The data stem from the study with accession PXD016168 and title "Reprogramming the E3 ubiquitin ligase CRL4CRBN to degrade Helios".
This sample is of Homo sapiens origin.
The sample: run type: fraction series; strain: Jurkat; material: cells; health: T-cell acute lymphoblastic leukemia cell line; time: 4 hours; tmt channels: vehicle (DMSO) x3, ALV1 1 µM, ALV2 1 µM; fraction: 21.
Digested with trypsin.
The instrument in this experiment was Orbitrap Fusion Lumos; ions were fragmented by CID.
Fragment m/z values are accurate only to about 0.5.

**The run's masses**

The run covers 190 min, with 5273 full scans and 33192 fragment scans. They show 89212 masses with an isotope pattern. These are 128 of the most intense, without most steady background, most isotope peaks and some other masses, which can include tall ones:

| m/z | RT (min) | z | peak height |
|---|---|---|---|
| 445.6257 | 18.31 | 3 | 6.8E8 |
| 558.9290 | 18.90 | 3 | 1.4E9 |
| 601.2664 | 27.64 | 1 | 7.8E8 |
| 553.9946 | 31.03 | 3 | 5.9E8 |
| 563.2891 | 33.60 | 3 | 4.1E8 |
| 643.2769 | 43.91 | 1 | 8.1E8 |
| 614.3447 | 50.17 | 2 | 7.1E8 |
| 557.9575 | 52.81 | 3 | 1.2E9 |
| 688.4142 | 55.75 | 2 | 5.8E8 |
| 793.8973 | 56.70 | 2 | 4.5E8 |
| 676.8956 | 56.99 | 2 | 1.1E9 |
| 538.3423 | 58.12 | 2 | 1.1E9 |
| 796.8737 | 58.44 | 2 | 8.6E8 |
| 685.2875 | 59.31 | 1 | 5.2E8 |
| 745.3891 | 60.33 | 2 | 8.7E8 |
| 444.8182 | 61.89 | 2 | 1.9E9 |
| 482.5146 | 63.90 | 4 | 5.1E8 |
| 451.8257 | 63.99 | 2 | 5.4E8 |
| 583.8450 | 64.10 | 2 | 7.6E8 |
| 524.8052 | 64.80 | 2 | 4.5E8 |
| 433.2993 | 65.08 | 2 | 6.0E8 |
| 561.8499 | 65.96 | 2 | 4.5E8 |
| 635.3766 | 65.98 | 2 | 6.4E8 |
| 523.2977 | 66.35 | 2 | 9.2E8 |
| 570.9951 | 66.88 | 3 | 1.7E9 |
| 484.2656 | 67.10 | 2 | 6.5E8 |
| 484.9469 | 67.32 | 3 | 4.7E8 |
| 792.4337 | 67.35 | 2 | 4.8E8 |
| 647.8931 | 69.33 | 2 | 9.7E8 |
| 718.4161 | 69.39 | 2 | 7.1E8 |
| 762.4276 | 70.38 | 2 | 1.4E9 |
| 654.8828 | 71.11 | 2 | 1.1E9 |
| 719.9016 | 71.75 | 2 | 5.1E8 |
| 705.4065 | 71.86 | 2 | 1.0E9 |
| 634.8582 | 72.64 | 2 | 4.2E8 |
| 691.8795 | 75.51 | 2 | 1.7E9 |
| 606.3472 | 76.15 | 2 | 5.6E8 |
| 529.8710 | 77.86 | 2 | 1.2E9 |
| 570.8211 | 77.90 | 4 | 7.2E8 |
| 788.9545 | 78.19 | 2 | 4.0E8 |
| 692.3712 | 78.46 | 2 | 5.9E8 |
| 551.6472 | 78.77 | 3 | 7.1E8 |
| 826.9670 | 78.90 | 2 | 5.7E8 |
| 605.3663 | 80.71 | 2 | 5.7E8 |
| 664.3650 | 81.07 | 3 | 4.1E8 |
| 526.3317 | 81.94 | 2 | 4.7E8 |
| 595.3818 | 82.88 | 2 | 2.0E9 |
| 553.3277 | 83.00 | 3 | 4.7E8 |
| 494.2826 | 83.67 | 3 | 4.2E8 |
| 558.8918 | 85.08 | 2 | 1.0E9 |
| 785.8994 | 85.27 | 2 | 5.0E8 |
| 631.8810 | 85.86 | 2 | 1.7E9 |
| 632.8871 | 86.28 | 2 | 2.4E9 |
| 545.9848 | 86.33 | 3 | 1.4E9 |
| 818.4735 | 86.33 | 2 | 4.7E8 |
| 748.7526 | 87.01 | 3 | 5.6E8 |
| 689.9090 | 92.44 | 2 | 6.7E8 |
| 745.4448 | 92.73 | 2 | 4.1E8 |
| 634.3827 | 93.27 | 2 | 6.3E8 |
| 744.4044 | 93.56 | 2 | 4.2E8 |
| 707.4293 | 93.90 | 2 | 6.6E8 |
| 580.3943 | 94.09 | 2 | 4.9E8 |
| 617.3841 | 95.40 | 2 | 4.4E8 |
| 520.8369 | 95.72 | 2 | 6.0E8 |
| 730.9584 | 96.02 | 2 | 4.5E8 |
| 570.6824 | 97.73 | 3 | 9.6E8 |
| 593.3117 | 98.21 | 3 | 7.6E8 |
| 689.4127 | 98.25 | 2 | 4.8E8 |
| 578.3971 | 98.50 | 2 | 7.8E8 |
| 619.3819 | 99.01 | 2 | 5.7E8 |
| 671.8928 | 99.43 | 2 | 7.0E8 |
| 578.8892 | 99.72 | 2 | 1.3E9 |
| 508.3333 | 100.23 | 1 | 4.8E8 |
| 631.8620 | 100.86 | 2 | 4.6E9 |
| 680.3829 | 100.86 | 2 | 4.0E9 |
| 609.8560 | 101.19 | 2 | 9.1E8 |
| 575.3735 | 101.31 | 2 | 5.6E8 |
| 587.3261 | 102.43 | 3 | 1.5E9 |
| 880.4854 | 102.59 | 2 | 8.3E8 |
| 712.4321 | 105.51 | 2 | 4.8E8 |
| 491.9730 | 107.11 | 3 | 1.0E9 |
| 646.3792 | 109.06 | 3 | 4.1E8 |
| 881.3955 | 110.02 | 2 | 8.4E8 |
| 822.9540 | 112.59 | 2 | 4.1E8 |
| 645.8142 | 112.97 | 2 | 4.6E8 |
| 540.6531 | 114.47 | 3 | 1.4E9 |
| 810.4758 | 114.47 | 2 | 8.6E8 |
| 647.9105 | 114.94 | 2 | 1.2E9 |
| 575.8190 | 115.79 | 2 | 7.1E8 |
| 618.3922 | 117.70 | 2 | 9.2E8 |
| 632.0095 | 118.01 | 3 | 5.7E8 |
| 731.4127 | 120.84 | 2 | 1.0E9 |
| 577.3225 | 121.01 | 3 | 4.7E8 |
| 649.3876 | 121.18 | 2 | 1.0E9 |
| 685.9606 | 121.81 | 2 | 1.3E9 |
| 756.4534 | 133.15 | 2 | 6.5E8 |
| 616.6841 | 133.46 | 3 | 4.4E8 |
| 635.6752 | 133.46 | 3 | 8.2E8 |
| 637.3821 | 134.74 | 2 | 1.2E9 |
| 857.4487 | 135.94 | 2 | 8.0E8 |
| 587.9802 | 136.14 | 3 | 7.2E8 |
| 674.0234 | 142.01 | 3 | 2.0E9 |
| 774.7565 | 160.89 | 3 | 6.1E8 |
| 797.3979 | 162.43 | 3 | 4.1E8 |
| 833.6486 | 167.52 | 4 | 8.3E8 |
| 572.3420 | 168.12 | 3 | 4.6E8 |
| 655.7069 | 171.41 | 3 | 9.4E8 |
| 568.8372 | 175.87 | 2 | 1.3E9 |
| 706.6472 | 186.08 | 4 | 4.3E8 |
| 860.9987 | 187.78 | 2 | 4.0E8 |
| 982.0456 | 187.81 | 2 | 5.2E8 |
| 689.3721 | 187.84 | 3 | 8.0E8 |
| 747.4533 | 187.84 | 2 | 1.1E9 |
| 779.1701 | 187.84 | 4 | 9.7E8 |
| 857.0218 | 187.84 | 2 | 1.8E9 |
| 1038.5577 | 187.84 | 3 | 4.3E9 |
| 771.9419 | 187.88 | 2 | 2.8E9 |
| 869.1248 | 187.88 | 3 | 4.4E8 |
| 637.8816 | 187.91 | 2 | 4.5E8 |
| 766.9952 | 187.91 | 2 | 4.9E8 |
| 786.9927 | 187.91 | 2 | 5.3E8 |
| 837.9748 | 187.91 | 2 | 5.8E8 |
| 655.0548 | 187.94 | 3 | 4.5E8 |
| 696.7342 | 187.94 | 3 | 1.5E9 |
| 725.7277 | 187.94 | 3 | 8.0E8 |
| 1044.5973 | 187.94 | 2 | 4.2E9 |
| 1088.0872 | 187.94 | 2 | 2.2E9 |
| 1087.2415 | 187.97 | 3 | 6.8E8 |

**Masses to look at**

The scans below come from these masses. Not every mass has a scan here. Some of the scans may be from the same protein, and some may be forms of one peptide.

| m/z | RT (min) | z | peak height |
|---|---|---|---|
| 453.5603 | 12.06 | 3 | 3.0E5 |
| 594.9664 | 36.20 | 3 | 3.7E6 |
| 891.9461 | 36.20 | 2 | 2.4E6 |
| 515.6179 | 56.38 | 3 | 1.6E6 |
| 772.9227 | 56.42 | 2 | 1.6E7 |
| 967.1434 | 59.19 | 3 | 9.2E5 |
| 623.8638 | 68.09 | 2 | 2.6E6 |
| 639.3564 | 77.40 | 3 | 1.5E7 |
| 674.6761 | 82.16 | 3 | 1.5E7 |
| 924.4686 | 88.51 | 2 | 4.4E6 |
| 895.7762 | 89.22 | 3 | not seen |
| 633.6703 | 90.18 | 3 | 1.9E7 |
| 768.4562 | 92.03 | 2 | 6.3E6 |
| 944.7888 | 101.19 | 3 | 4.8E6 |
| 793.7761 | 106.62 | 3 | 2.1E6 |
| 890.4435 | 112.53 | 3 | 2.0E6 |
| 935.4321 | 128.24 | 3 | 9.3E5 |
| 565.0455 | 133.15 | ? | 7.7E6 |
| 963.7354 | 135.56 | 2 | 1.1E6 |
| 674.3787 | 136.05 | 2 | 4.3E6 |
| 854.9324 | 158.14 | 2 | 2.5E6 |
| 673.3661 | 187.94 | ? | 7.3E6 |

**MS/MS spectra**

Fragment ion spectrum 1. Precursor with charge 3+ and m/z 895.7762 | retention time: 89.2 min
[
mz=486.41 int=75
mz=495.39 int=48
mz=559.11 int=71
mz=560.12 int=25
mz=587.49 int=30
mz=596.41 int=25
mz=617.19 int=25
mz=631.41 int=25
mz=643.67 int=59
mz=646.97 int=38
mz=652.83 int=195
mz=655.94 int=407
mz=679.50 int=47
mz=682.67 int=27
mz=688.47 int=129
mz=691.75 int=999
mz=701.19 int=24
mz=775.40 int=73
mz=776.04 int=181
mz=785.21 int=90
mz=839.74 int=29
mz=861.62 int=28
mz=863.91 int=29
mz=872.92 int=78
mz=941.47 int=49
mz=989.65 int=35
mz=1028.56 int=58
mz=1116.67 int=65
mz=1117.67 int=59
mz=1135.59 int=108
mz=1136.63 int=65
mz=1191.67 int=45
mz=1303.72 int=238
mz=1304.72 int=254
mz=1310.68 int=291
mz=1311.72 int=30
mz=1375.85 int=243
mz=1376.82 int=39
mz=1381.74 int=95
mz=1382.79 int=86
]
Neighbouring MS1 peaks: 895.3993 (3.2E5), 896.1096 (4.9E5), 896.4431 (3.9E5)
Top hit: (+229.16)-VSGSATGTVSDLAPGQSGMDDM(+15.99)K(+229.16)
Assignment confidence: 0.50
Other contenders: (+229.16)-VSGSATGTVSDLAPGQSGM(+15.99)DDMK(+229.16) (prob. 0.40)
Annotation (first sequence): y6 941.47, y7 1028.56, y10 1310.68, y10++ 655.94, y11 1381.74, y11++ 691.75, y21++ 1135.59, b5 631.41, b9 989.65, b11 1191.67, b11++ 596.41, b12 1304.72, b12++ 652.83, b13 1375.85, b13++ 688.47, b11-H2O++ 587.49, b13-H2O++ 679.50, y10 13C 1311.72, b13 13C 1376.82, y11 13C 1382.79

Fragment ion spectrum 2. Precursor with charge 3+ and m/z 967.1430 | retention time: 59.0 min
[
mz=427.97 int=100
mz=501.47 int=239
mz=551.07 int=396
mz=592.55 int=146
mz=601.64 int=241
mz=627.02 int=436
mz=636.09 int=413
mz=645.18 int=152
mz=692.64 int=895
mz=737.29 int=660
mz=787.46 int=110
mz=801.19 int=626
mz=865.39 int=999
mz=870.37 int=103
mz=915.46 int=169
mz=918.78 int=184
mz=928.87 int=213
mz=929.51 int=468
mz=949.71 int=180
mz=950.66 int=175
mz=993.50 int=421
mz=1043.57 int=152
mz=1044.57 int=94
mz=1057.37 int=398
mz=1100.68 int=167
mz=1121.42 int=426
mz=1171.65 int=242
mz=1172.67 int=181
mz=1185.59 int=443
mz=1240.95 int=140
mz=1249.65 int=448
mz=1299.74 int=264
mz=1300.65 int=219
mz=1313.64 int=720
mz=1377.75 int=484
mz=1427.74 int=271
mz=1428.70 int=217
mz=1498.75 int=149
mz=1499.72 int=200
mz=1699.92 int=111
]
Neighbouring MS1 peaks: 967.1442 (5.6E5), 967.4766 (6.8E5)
Top hit: (+229.16)-TQHEEFVTSLAQQQQQQQQQQQ
Assignment confidence: 0.99
Annotation: y6 787.46, y7 915.46, y8 1043.57, y9 1171.65, y10 1299.74, y11 1427.74, y12 1498.75, b5++ 427.97, b6++ 501.47, b7 1100.68, b7++ 551.07, b8++ 601.64, b9++ 645.18, b11++ 737.29, b12++ 801.19, b13++ 865.39, b14++ 928.87, b15++ 993.50, b16++ 1057.37, b17++ 1121.42, b20++ 1313.64, b8-H2O++ 592.55, y8 13C 1044.57, y9 13C 1172.67, y10 13C 1300.65, y11 13C 1428.70

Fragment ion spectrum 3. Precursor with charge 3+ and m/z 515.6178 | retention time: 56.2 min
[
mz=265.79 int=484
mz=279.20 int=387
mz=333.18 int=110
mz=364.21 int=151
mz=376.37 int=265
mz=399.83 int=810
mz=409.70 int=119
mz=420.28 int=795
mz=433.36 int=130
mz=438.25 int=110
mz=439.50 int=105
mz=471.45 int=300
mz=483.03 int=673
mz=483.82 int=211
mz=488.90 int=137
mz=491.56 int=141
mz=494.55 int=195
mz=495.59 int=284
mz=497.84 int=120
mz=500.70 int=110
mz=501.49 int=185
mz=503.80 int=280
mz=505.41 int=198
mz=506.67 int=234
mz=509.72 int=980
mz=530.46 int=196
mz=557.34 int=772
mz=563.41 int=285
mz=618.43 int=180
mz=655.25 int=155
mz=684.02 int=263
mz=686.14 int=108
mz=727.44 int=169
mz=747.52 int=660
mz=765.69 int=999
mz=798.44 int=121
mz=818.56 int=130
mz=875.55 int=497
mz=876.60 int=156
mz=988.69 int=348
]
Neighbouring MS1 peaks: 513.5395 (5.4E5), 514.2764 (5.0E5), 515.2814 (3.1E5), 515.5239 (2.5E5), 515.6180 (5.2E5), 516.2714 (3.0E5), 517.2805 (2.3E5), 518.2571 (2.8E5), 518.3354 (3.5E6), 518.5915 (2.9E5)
Top hit: (+229.16)-QLFEAGLHSSAR
Assignment confidence: 0.99
Annotation: y3 333.18, y4 420.28, y5 557.34, y5++ 279.20, y7 727.44, y7++ 364.21, y8 798.44, y8++ 399.83, b2 471.45, b3 618.43, b4 747.52, b5 818.56, b6 875.55, b6++ 438.25, b7 988.69, b8++ 563.41, b11++ 686.14, p-H2O+++ 509.72, b6 13C 876.60

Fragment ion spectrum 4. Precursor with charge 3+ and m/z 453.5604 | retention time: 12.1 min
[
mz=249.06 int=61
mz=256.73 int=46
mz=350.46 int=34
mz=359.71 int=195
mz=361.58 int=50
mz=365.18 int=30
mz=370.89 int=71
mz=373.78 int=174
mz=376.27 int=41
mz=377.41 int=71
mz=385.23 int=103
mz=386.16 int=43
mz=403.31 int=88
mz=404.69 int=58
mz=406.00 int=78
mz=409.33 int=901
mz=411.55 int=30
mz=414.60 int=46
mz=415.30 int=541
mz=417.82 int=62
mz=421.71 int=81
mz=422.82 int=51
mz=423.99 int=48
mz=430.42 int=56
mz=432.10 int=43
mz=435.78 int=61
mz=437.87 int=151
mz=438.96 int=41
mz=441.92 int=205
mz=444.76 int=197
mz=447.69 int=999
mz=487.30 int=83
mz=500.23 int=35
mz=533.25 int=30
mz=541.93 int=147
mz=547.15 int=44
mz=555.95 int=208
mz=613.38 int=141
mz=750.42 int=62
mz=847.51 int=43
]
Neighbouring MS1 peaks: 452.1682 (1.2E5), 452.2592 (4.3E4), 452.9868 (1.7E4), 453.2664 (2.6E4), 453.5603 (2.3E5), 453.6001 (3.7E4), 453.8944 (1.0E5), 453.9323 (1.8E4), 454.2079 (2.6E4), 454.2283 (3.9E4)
Top hit: (+229.16)-QGPPHINHDD
Assignment confidence: 0.99
Annotation: y2 249.06, y4 500.23, y6 750.42, y7 847.51, b2 415.30, b5++ 373.78, b6++ 430.42, b7++ 487.30, b8++ 555.95, b9+++ 409.33, b6-H2O++ or b6-NH3++ 421.71, y5 or b9++ 613.38, p-H2O+++ 447.69

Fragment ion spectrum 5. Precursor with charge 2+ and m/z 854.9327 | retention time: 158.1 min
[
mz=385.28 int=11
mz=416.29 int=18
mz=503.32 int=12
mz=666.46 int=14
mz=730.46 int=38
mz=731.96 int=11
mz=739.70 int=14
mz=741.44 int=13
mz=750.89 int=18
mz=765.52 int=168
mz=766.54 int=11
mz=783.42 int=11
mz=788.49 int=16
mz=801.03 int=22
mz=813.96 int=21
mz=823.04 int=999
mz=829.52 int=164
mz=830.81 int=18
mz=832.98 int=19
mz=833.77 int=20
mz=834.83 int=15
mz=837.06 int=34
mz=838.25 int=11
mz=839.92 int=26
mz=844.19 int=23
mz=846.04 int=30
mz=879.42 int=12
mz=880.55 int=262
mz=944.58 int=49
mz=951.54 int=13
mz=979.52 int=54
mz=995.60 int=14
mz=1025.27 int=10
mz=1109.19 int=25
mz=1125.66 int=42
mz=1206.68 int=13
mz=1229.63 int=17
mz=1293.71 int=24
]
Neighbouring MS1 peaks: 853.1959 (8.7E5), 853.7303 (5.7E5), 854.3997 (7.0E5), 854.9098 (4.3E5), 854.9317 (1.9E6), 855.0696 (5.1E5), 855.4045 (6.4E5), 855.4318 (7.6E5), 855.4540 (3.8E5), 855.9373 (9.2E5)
Top hit: (+229.16)-WSFDDVPM(+15.99)TPLR
Assignment confidence: 0.99
Annotation: y3 385.28, y6 730.46, y7 829.52, y8 944.58, y11 1293.71, b4 765.52, b5 880.55, b6 979.52, p-H2O++ 846.04, b4 13C 766.54

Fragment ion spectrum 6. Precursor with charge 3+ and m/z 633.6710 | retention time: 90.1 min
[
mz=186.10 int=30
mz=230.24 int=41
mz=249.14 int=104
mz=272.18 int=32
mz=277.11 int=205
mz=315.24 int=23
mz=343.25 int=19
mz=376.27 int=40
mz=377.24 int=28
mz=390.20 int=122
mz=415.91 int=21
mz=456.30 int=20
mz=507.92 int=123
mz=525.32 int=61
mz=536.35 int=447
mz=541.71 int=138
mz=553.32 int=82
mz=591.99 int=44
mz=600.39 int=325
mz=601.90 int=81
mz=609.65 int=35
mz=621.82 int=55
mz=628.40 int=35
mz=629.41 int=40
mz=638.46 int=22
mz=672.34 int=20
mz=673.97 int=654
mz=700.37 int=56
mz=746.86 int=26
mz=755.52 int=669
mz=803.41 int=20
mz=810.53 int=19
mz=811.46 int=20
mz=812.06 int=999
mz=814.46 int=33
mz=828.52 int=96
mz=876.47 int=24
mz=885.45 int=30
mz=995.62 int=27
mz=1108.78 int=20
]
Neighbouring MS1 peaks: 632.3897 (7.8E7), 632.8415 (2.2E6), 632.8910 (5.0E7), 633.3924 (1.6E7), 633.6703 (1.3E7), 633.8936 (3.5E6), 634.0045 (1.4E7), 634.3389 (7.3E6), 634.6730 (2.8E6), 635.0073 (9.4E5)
Top hit: FELYFQGPSSNK(+229.16)PR
Assignment confidence: 0.99
Annotation: y2 272.18, y3 629.41, y3++ 315.24, y5++ 415.91, y7++ 507.92, y8++ 536.35, y9++ 600.39, y10++ 673.97, y11++ 755.52, y12++ 812.06, y12+++ 541.71, y13++ 876.47, b2 277.11, b3 390.20, b4 553.32, b5 700.37, b6 828.52, b7 885.45, b12++ 814.46, b6-NH3 811.46, a2 249.14, a4 525.32

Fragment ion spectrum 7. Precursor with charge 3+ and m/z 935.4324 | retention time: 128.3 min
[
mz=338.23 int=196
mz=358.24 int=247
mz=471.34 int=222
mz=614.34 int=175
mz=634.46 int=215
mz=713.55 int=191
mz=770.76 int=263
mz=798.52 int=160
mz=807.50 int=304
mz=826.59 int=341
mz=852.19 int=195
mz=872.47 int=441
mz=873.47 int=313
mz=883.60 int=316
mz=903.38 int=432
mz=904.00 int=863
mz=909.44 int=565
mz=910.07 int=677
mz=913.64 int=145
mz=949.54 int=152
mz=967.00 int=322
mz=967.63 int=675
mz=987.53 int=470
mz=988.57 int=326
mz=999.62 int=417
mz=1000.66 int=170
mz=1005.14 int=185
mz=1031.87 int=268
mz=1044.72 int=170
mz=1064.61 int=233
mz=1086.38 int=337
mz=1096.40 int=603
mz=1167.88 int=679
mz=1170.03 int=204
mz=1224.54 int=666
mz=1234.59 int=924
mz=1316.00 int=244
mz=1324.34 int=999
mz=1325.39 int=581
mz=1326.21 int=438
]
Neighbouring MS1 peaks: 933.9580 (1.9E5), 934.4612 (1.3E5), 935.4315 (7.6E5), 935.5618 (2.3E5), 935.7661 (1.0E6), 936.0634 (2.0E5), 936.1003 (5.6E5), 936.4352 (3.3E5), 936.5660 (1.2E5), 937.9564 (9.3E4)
Top hit: not identified

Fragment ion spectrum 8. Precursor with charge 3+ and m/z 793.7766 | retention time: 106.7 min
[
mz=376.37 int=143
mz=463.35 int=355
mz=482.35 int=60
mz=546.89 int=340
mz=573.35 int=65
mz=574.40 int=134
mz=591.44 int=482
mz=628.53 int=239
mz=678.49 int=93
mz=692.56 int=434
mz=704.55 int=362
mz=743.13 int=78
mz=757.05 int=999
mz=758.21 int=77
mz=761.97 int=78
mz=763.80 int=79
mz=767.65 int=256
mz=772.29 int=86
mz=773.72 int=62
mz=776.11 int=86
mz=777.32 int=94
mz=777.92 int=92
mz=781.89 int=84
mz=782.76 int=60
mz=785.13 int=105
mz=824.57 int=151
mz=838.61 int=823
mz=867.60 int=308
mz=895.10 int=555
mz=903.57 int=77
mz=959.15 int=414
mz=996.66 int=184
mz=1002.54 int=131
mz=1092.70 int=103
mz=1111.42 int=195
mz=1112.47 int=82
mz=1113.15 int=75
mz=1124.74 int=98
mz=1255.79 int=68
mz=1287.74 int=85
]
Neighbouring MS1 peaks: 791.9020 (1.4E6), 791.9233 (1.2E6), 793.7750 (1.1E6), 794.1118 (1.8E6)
Top hit: (+229.16)-K(+229.16)YNVEYQEYLQSK(+229.16)
Assignment confidence: 0.99
Annotation: y1 376.37, y2 463.35, y3 591.44, y4 704.55, y5 867.60, y6 996.66, y7 1124.74, y8 1287.74, b4++ 482.35, b5 1092.70, b5++ 546.89, b6 1255.79, b6++ 628.53, b7++ 692.56, b8++ 757.05, b9++ 838.61, b10++ 895.10, b11++ 959.15, b12++ 1002.54, y3-H2O 573.35, y3-NH3 574.40

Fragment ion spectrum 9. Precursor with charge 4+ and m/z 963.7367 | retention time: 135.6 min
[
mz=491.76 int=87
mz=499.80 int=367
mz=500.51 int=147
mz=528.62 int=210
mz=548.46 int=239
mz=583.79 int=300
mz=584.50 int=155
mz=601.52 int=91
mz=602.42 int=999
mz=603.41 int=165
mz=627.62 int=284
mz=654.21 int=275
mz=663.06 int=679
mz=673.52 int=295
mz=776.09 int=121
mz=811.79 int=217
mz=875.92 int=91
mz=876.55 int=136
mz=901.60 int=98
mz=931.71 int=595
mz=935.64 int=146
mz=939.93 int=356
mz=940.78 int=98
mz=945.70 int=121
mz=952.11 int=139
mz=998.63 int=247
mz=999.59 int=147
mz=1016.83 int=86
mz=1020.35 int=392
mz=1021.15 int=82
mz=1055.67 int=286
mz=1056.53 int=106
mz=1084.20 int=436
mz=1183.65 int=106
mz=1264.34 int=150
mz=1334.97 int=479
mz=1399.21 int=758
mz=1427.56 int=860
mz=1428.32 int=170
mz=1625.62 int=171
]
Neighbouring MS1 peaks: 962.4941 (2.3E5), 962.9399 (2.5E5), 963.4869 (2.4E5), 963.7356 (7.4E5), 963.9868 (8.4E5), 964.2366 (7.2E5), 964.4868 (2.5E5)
Top hit: (+229.16)-RVESPALLASAPEAEGAC(+57.02)PSC(+57.02)EGVQGPPMAPEK(+229.16) at M+1
Assignment confidence: 0.98
Annotation: y3 602.42, y4 673.52, y6 901.60, y7 998.63, y7++ 499.80, y8 1055.67, y8++ 528.62, y9 1183.65, y22++ 1264.34, b7++ 491.76, b8++ 548.46, b9++ 583.79, b10++ 627.62, b11++ 663.06, b13++ 776.09, b14++ 811.79, b15++ 875.92, b17++ 939.93, b18++ 1020.35, b24++ 1334.97, b26++ 1427.56, b30++ 1625.62, y3 13C 603.41, y7 13C 999.59, y8 13C 1056.53

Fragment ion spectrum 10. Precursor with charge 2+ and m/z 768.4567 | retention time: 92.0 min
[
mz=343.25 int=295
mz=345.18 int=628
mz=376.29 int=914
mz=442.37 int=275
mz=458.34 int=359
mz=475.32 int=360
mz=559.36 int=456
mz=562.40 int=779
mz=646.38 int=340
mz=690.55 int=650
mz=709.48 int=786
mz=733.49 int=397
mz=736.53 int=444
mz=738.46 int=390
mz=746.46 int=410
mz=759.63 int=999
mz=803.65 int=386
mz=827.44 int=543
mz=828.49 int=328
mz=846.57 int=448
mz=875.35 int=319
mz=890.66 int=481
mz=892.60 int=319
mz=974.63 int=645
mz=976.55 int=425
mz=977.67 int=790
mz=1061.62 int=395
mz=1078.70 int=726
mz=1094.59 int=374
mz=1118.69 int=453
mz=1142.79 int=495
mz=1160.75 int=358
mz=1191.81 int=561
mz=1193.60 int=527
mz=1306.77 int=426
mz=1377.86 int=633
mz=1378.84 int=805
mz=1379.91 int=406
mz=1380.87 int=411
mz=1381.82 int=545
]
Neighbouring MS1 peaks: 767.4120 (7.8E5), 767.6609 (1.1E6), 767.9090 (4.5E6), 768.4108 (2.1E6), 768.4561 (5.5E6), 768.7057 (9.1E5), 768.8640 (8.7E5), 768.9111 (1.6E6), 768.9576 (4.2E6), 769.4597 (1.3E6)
Top hit: (+229.16)-DLTSSLQSVK(+229.16)
Assignment confidence: 0.99
Annotation: y1 376.29, y2 475.32, y3 562.40, y4 690.55, y5 803.65, y6 890.66, y7 977.67, y8 1078.70, y9 1191.81, b1 345.18, b2 458.34, b3 559.36, b4 646.38, b5 733.49, b6 846.57, b7 974.63, b8 1061.62, b9 1160.75, p-H2O++ 759.63

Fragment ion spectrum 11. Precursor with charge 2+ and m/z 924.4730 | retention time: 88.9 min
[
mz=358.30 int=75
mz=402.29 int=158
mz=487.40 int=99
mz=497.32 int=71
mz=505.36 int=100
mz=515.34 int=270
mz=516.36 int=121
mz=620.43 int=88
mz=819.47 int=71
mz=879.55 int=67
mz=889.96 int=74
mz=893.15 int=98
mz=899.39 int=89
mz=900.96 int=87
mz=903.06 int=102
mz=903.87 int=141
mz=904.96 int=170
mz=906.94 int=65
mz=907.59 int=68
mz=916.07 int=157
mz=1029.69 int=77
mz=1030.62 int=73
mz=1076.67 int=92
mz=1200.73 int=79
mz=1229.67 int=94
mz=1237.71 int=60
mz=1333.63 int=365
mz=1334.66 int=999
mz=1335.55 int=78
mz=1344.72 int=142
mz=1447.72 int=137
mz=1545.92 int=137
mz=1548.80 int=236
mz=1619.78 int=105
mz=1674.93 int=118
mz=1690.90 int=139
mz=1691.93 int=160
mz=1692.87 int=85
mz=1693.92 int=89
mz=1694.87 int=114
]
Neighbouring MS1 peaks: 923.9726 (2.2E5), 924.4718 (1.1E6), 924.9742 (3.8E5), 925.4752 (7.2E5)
Top hit: (+229.16)-ATLPC(+57.02)SGLGISEEER
Assignment confidence: 0.90
Annotation: y7 819.47, y10 1076.67, y12 1333.63, b2 402.29, b3 515.34, b8 1029.69, b3-H2O 497.32, a3 487.40, b3 13C 516.36

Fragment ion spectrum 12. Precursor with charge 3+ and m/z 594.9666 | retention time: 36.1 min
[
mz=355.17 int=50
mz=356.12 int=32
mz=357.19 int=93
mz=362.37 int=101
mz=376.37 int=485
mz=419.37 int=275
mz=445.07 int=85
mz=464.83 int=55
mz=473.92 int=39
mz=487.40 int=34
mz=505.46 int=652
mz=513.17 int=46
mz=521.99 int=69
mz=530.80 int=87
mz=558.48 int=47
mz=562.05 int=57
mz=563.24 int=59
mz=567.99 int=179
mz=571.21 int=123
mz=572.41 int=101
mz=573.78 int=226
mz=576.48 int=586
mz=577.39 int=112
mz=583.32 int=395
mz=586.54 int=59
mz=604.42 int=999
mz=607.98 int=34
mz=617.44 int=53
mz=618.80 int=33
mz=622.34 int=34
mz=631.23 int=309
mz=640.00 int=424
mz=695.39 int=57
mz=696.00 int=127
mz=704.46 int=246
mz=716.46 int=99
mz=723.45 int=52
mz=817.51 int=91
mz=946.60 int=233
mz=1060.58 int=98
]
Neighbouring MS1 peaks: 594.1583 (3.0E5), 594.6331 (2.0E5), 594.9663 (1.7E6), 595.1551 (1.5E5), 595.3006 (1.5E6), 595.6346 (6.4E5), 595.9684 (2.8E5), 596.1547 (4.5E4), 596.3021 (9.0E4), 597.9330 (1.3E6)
Top hit: (+229.16)-IEEDTENM(+15.99)AEK(+229.16)
Assignment confidence: 0.99
Annotation: y1 376.37, y2 505.46, y3 576.48, y4 723.45, y4++ 362.37, y5++ 419.37, b4 716.46, b5 817.51, b6 946.60, b6++ 473.92, b7 1060.58, b7++ 530.80, b8++ 604.42, b9++ 640.00, b10++ 704.46, y2-H2O 487.40, y3-H2O 558.48, b6-H2O++ 464.83, b7-H2O++ 521.99, b10-H2O++ 695.39, y3 13C 577.39

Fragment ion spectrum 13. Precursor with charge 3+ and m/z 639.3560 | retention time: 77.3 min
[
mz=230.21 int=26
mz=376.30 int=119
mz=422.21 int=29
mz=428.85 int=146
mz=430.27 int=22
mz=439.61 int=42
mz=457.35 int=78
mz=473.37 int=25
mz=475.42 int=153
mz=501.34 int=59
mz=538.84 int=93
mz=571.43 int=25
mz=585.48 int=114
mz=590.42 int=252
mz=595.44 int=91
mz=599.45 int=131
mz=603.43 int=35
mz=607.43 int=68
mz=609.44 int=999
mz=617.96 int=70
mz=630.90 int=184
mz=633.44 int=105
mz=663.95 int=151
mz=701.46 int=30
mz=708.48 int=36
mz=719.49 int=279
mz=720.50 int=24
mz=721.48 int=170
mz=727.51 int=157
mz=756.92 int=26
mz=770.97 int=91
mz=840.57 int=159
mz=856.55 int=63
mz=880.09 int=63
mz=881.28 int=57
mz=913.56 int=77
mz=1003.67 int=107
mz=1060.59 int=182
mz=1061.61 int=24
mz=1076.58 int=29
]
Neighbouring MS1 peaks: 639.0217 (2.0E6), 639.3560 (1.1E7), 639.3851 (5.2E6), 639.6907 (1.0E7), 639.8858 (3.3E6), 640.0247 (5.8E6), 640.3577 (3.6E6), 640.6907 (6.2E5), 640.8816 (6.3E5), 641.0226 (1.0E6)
Top hit: (+229.16)-SIAPEIYGHEDVK(+229.16)
Assignment confidence: 0.99
Annotation: y1 376.30, y2 475.42, y3 590.42, y4 719.49, y5 856.55, y5++ 428.85, y6 913.56, y7 1076.58, y7++ 538.84, y8++ 595.44, y10++ 708.48, b2 430.27, b3 501.34, b5 727.51, b6 840.57, b7 1003.67, b8 1060.59, b9++ 599.45, b10++ 663.95, b11++ 721.48, b12++ 770.97, y4-H2O 701.46, a3 473.37, p-H2O+++ 633.44, y4 13C 720.50, b8 13C 1061.61

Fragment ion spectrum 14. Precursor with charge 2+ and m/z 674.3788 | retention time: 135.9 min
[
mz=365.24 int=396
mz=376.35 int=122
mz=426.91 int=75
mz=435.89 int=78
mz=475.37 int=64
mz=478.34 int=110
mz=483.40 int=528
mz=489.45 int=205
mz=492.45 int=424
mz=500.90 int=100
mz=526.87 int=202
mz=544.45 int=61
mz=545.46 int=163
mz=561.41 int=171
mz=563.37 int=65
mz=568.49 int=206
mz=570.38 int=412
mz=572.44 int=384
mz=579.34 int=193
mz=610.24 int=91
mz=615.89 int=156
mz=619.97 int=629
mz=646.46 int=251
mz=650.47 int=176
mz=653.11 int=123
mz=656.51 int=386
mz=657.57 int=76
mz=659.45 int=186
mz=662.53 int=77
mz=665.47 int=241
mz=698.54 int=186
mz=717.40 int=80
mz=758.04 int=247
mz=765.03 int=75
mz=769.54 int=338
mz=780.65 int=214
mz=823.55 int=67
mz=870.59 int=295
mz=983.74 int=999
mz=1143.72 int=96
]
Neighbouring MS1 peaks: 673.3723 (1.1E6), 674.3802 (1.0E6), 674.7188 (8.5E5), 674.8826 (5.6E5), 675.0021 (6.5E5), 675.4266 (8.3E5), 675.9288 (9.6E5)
Top hit: (+229.16)-VQQIATLC(+57.02)SV
Assignment confidence: 0.99
Annotation: y3 365.24, y4 478.34, y5 579.34, y6 650.47, b4 698.54, b5 769.54, b6 870.59, b7 983.74, b8 1143.72, y5-H2O 561.41, b3-NH3 568.49, p-H2O++ 665.47

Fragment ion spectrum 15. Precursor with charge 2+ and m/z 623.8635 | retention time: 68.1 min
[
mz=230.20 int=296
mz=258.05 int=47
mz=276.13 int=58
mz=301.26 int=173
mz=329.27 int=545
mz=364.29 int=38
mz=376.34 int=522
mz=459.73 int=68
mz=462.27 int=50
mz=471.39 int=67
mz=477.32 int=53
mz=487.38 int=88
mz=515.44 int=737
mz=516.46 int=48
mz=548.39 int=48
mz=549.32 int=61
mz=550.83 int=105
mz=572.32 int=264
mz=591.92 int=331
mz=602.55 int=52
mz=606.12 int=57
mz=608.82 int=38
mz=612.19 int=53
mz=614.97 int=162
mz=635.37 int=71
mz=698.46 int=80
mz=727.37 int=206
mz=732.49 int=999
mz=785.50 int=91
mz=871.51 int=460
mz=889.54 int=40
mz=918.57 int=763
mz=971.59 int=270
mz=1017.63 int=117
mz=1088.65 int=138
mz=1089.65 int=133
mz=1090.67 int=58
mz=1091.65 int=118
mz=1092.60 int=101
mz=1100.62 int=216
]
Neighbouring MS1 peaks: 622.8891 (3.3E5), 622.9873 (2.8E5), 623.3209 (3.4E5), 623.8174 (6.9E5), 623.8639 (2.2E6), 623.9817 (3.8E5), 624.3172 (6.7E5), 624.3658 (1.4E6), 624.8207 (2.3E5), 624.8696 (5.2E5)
Top hit: (+229.16)-VWPSGDK(+229.16)
Assignment confidence: 0.99
Annotation: y1 376.34, y3 548.39, y4 635.37, y5 732.49, y6 918.57, y6++ 459.73, b1 329.27, b2 515.44, b6 871.51, a1 301.26, a2 487.38, p-H2O++ 614.97, b2 13C 516.46

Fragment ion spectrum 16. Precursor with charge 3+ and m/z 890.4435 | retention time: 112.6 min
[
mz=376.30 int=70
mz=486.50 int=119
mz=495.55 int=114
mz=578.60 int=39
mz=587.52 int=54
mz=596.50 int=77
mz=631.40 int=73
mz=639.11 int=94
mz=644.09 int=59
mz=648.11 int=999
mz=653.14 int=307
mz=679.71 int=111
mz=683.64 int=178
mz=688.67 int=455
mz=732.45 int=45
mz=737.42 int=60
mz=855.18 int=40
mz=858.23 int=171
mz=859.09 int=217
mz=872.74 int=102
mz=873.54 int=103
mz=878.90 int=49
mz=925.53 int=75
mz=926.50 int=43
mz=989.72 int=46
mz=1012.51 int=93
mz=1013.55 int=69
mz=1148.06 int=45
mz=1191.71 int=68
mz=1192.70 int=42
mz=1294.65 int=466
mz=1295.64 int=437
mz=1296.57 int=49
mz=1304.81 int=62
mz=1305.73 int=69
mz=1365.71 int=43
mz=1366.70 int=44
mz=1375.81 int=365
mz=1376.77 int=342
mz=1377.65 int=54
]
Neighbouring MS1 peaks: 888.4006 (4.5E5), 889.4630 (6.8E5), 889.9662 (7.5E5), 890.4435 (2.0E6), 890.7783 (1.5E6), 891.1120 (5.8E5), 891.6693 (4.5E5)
Top hit: (+229.16)-VSGSATGTVSDLAPGQSGMDDMK(+229.16)
Assignment confidence: 0.90
Annotation: y1 376.30, y4 737.42, y6 925.53, y7 1012.51, y10 1294.65, y10++ 648.11, y11 1365.71, y11++ 683.64, b5 631.40, b6 732.45, b9 989.72, b9++ 495.55, b11 1191.71, b11++ 596.50, b12 1304.81, b12++ 653.14, b13 1375.81, b13++ 688.67, b11-H2O++ 587.52, b12-H2O++ 644.09, b13-H2O++ 679.71, y6 13C 926.50, y7 13C 1013.55, b11 13C 1192.70, y10 13C 1295.64, y11 13C 1366.70, b13 13C 1376.77

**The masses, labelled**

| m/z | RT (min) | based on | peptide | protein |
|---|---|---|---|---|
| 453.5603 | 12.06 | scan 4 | (+229.16)-QGPPHINHDD | CHERP |
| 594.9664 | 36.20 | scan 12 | (+229.16)-IEEDTENM(+15.99)AEK(+229.16) | VPS37B |
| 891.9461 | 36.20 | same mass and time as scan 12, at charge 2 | (+229.16)-IEEDTENM(+15.99)AEK(+229.16) | VPS37B |
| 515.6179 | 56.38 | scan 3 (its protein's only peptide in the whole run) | (+229.16)-QLFEAGLHSSAR | JARID2 (rests on one peptide) |
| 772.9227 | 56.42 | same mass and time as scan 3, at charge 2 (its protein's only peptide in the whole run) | (+229.16)-QLFEAGLHSSAR | JARID2 (rests on one peptide) |
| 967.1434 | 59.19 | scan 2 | (+229.16)-TQHEEFVTSLAQQQQQQQQQQQ | CHERP |
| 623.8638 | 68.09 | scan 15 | (+229.16)-VWPSGDK(+229.16) | FANCD2 |
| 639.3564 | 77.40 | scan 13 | (+229.16)-SIAPEIYGHEDVK(+229.16) | MCM7 |
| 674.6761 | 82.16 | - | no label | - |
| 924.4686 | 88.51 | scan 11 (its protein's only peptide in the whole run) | (+229.16)-ATLPC(+57.02)SGLGISEEER | ZNFX1 (rests on one peptide) |
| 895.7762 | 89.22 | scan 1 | (+229.16)-VSGSATGTVSDLAPGQSGMDDM(+15.99)K(+229.16) (site uncertain) | XAB2 |
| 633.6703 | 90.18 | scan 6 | FELYFQGPSSNK(+229.16)PR | MCM7 |
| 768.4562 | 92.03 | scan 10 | (+229.16)-DLTSSLQSVK(+229.16) | CEP128 |
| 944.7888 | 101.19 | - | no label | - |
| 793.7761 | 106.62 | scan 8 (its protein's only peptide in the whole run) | (+229.16)-K(+229.16)YNVEYQEYLQSK(+229.16) | STAMBPL1 (rests on one peptide) |
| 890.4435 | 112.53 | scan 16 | (+229.16)-VSGSATGTVSDLAPGQSGMDDMK(+229.16) | XAB2 |
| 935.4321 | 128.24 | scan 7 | no label | - |
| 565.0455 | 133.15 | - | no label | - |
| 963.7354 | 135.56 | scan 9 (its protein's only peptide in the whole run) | (+229.16)-RVESPALLASAPEAEGAC(+57.02)PSC(+57.02)EGVQGPPMAPEK(+229.16) at M+1 | RECQL5 (rests on one peptide) |
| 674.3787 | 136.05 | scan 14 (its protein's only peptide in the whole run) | (+229.16)-VQQIATLC(+57.02)SV | PHF20L1 (rests on one peptide) |
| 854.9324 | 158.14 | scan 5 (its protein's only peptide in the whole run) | (+229.16)-WSFDDVPM(+15.99)TPLR | BCCIP (rests on one peptide) |
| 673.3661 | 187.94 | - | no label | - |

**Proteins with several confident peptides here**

- Scans 2 and 4: 2 peptides of Calcium homeostasis endoplasmic reticulum protein (CHERP, Q8IWX8). These scans cover residues 319-340 and 629-638 of its 916 residues.
- Scans 6 and 13: 2 peptides of DNA replication licensing factor MCM7 (MCM7, P33993). These scans cover residues 134-147 and 339-351 of its 719 residues.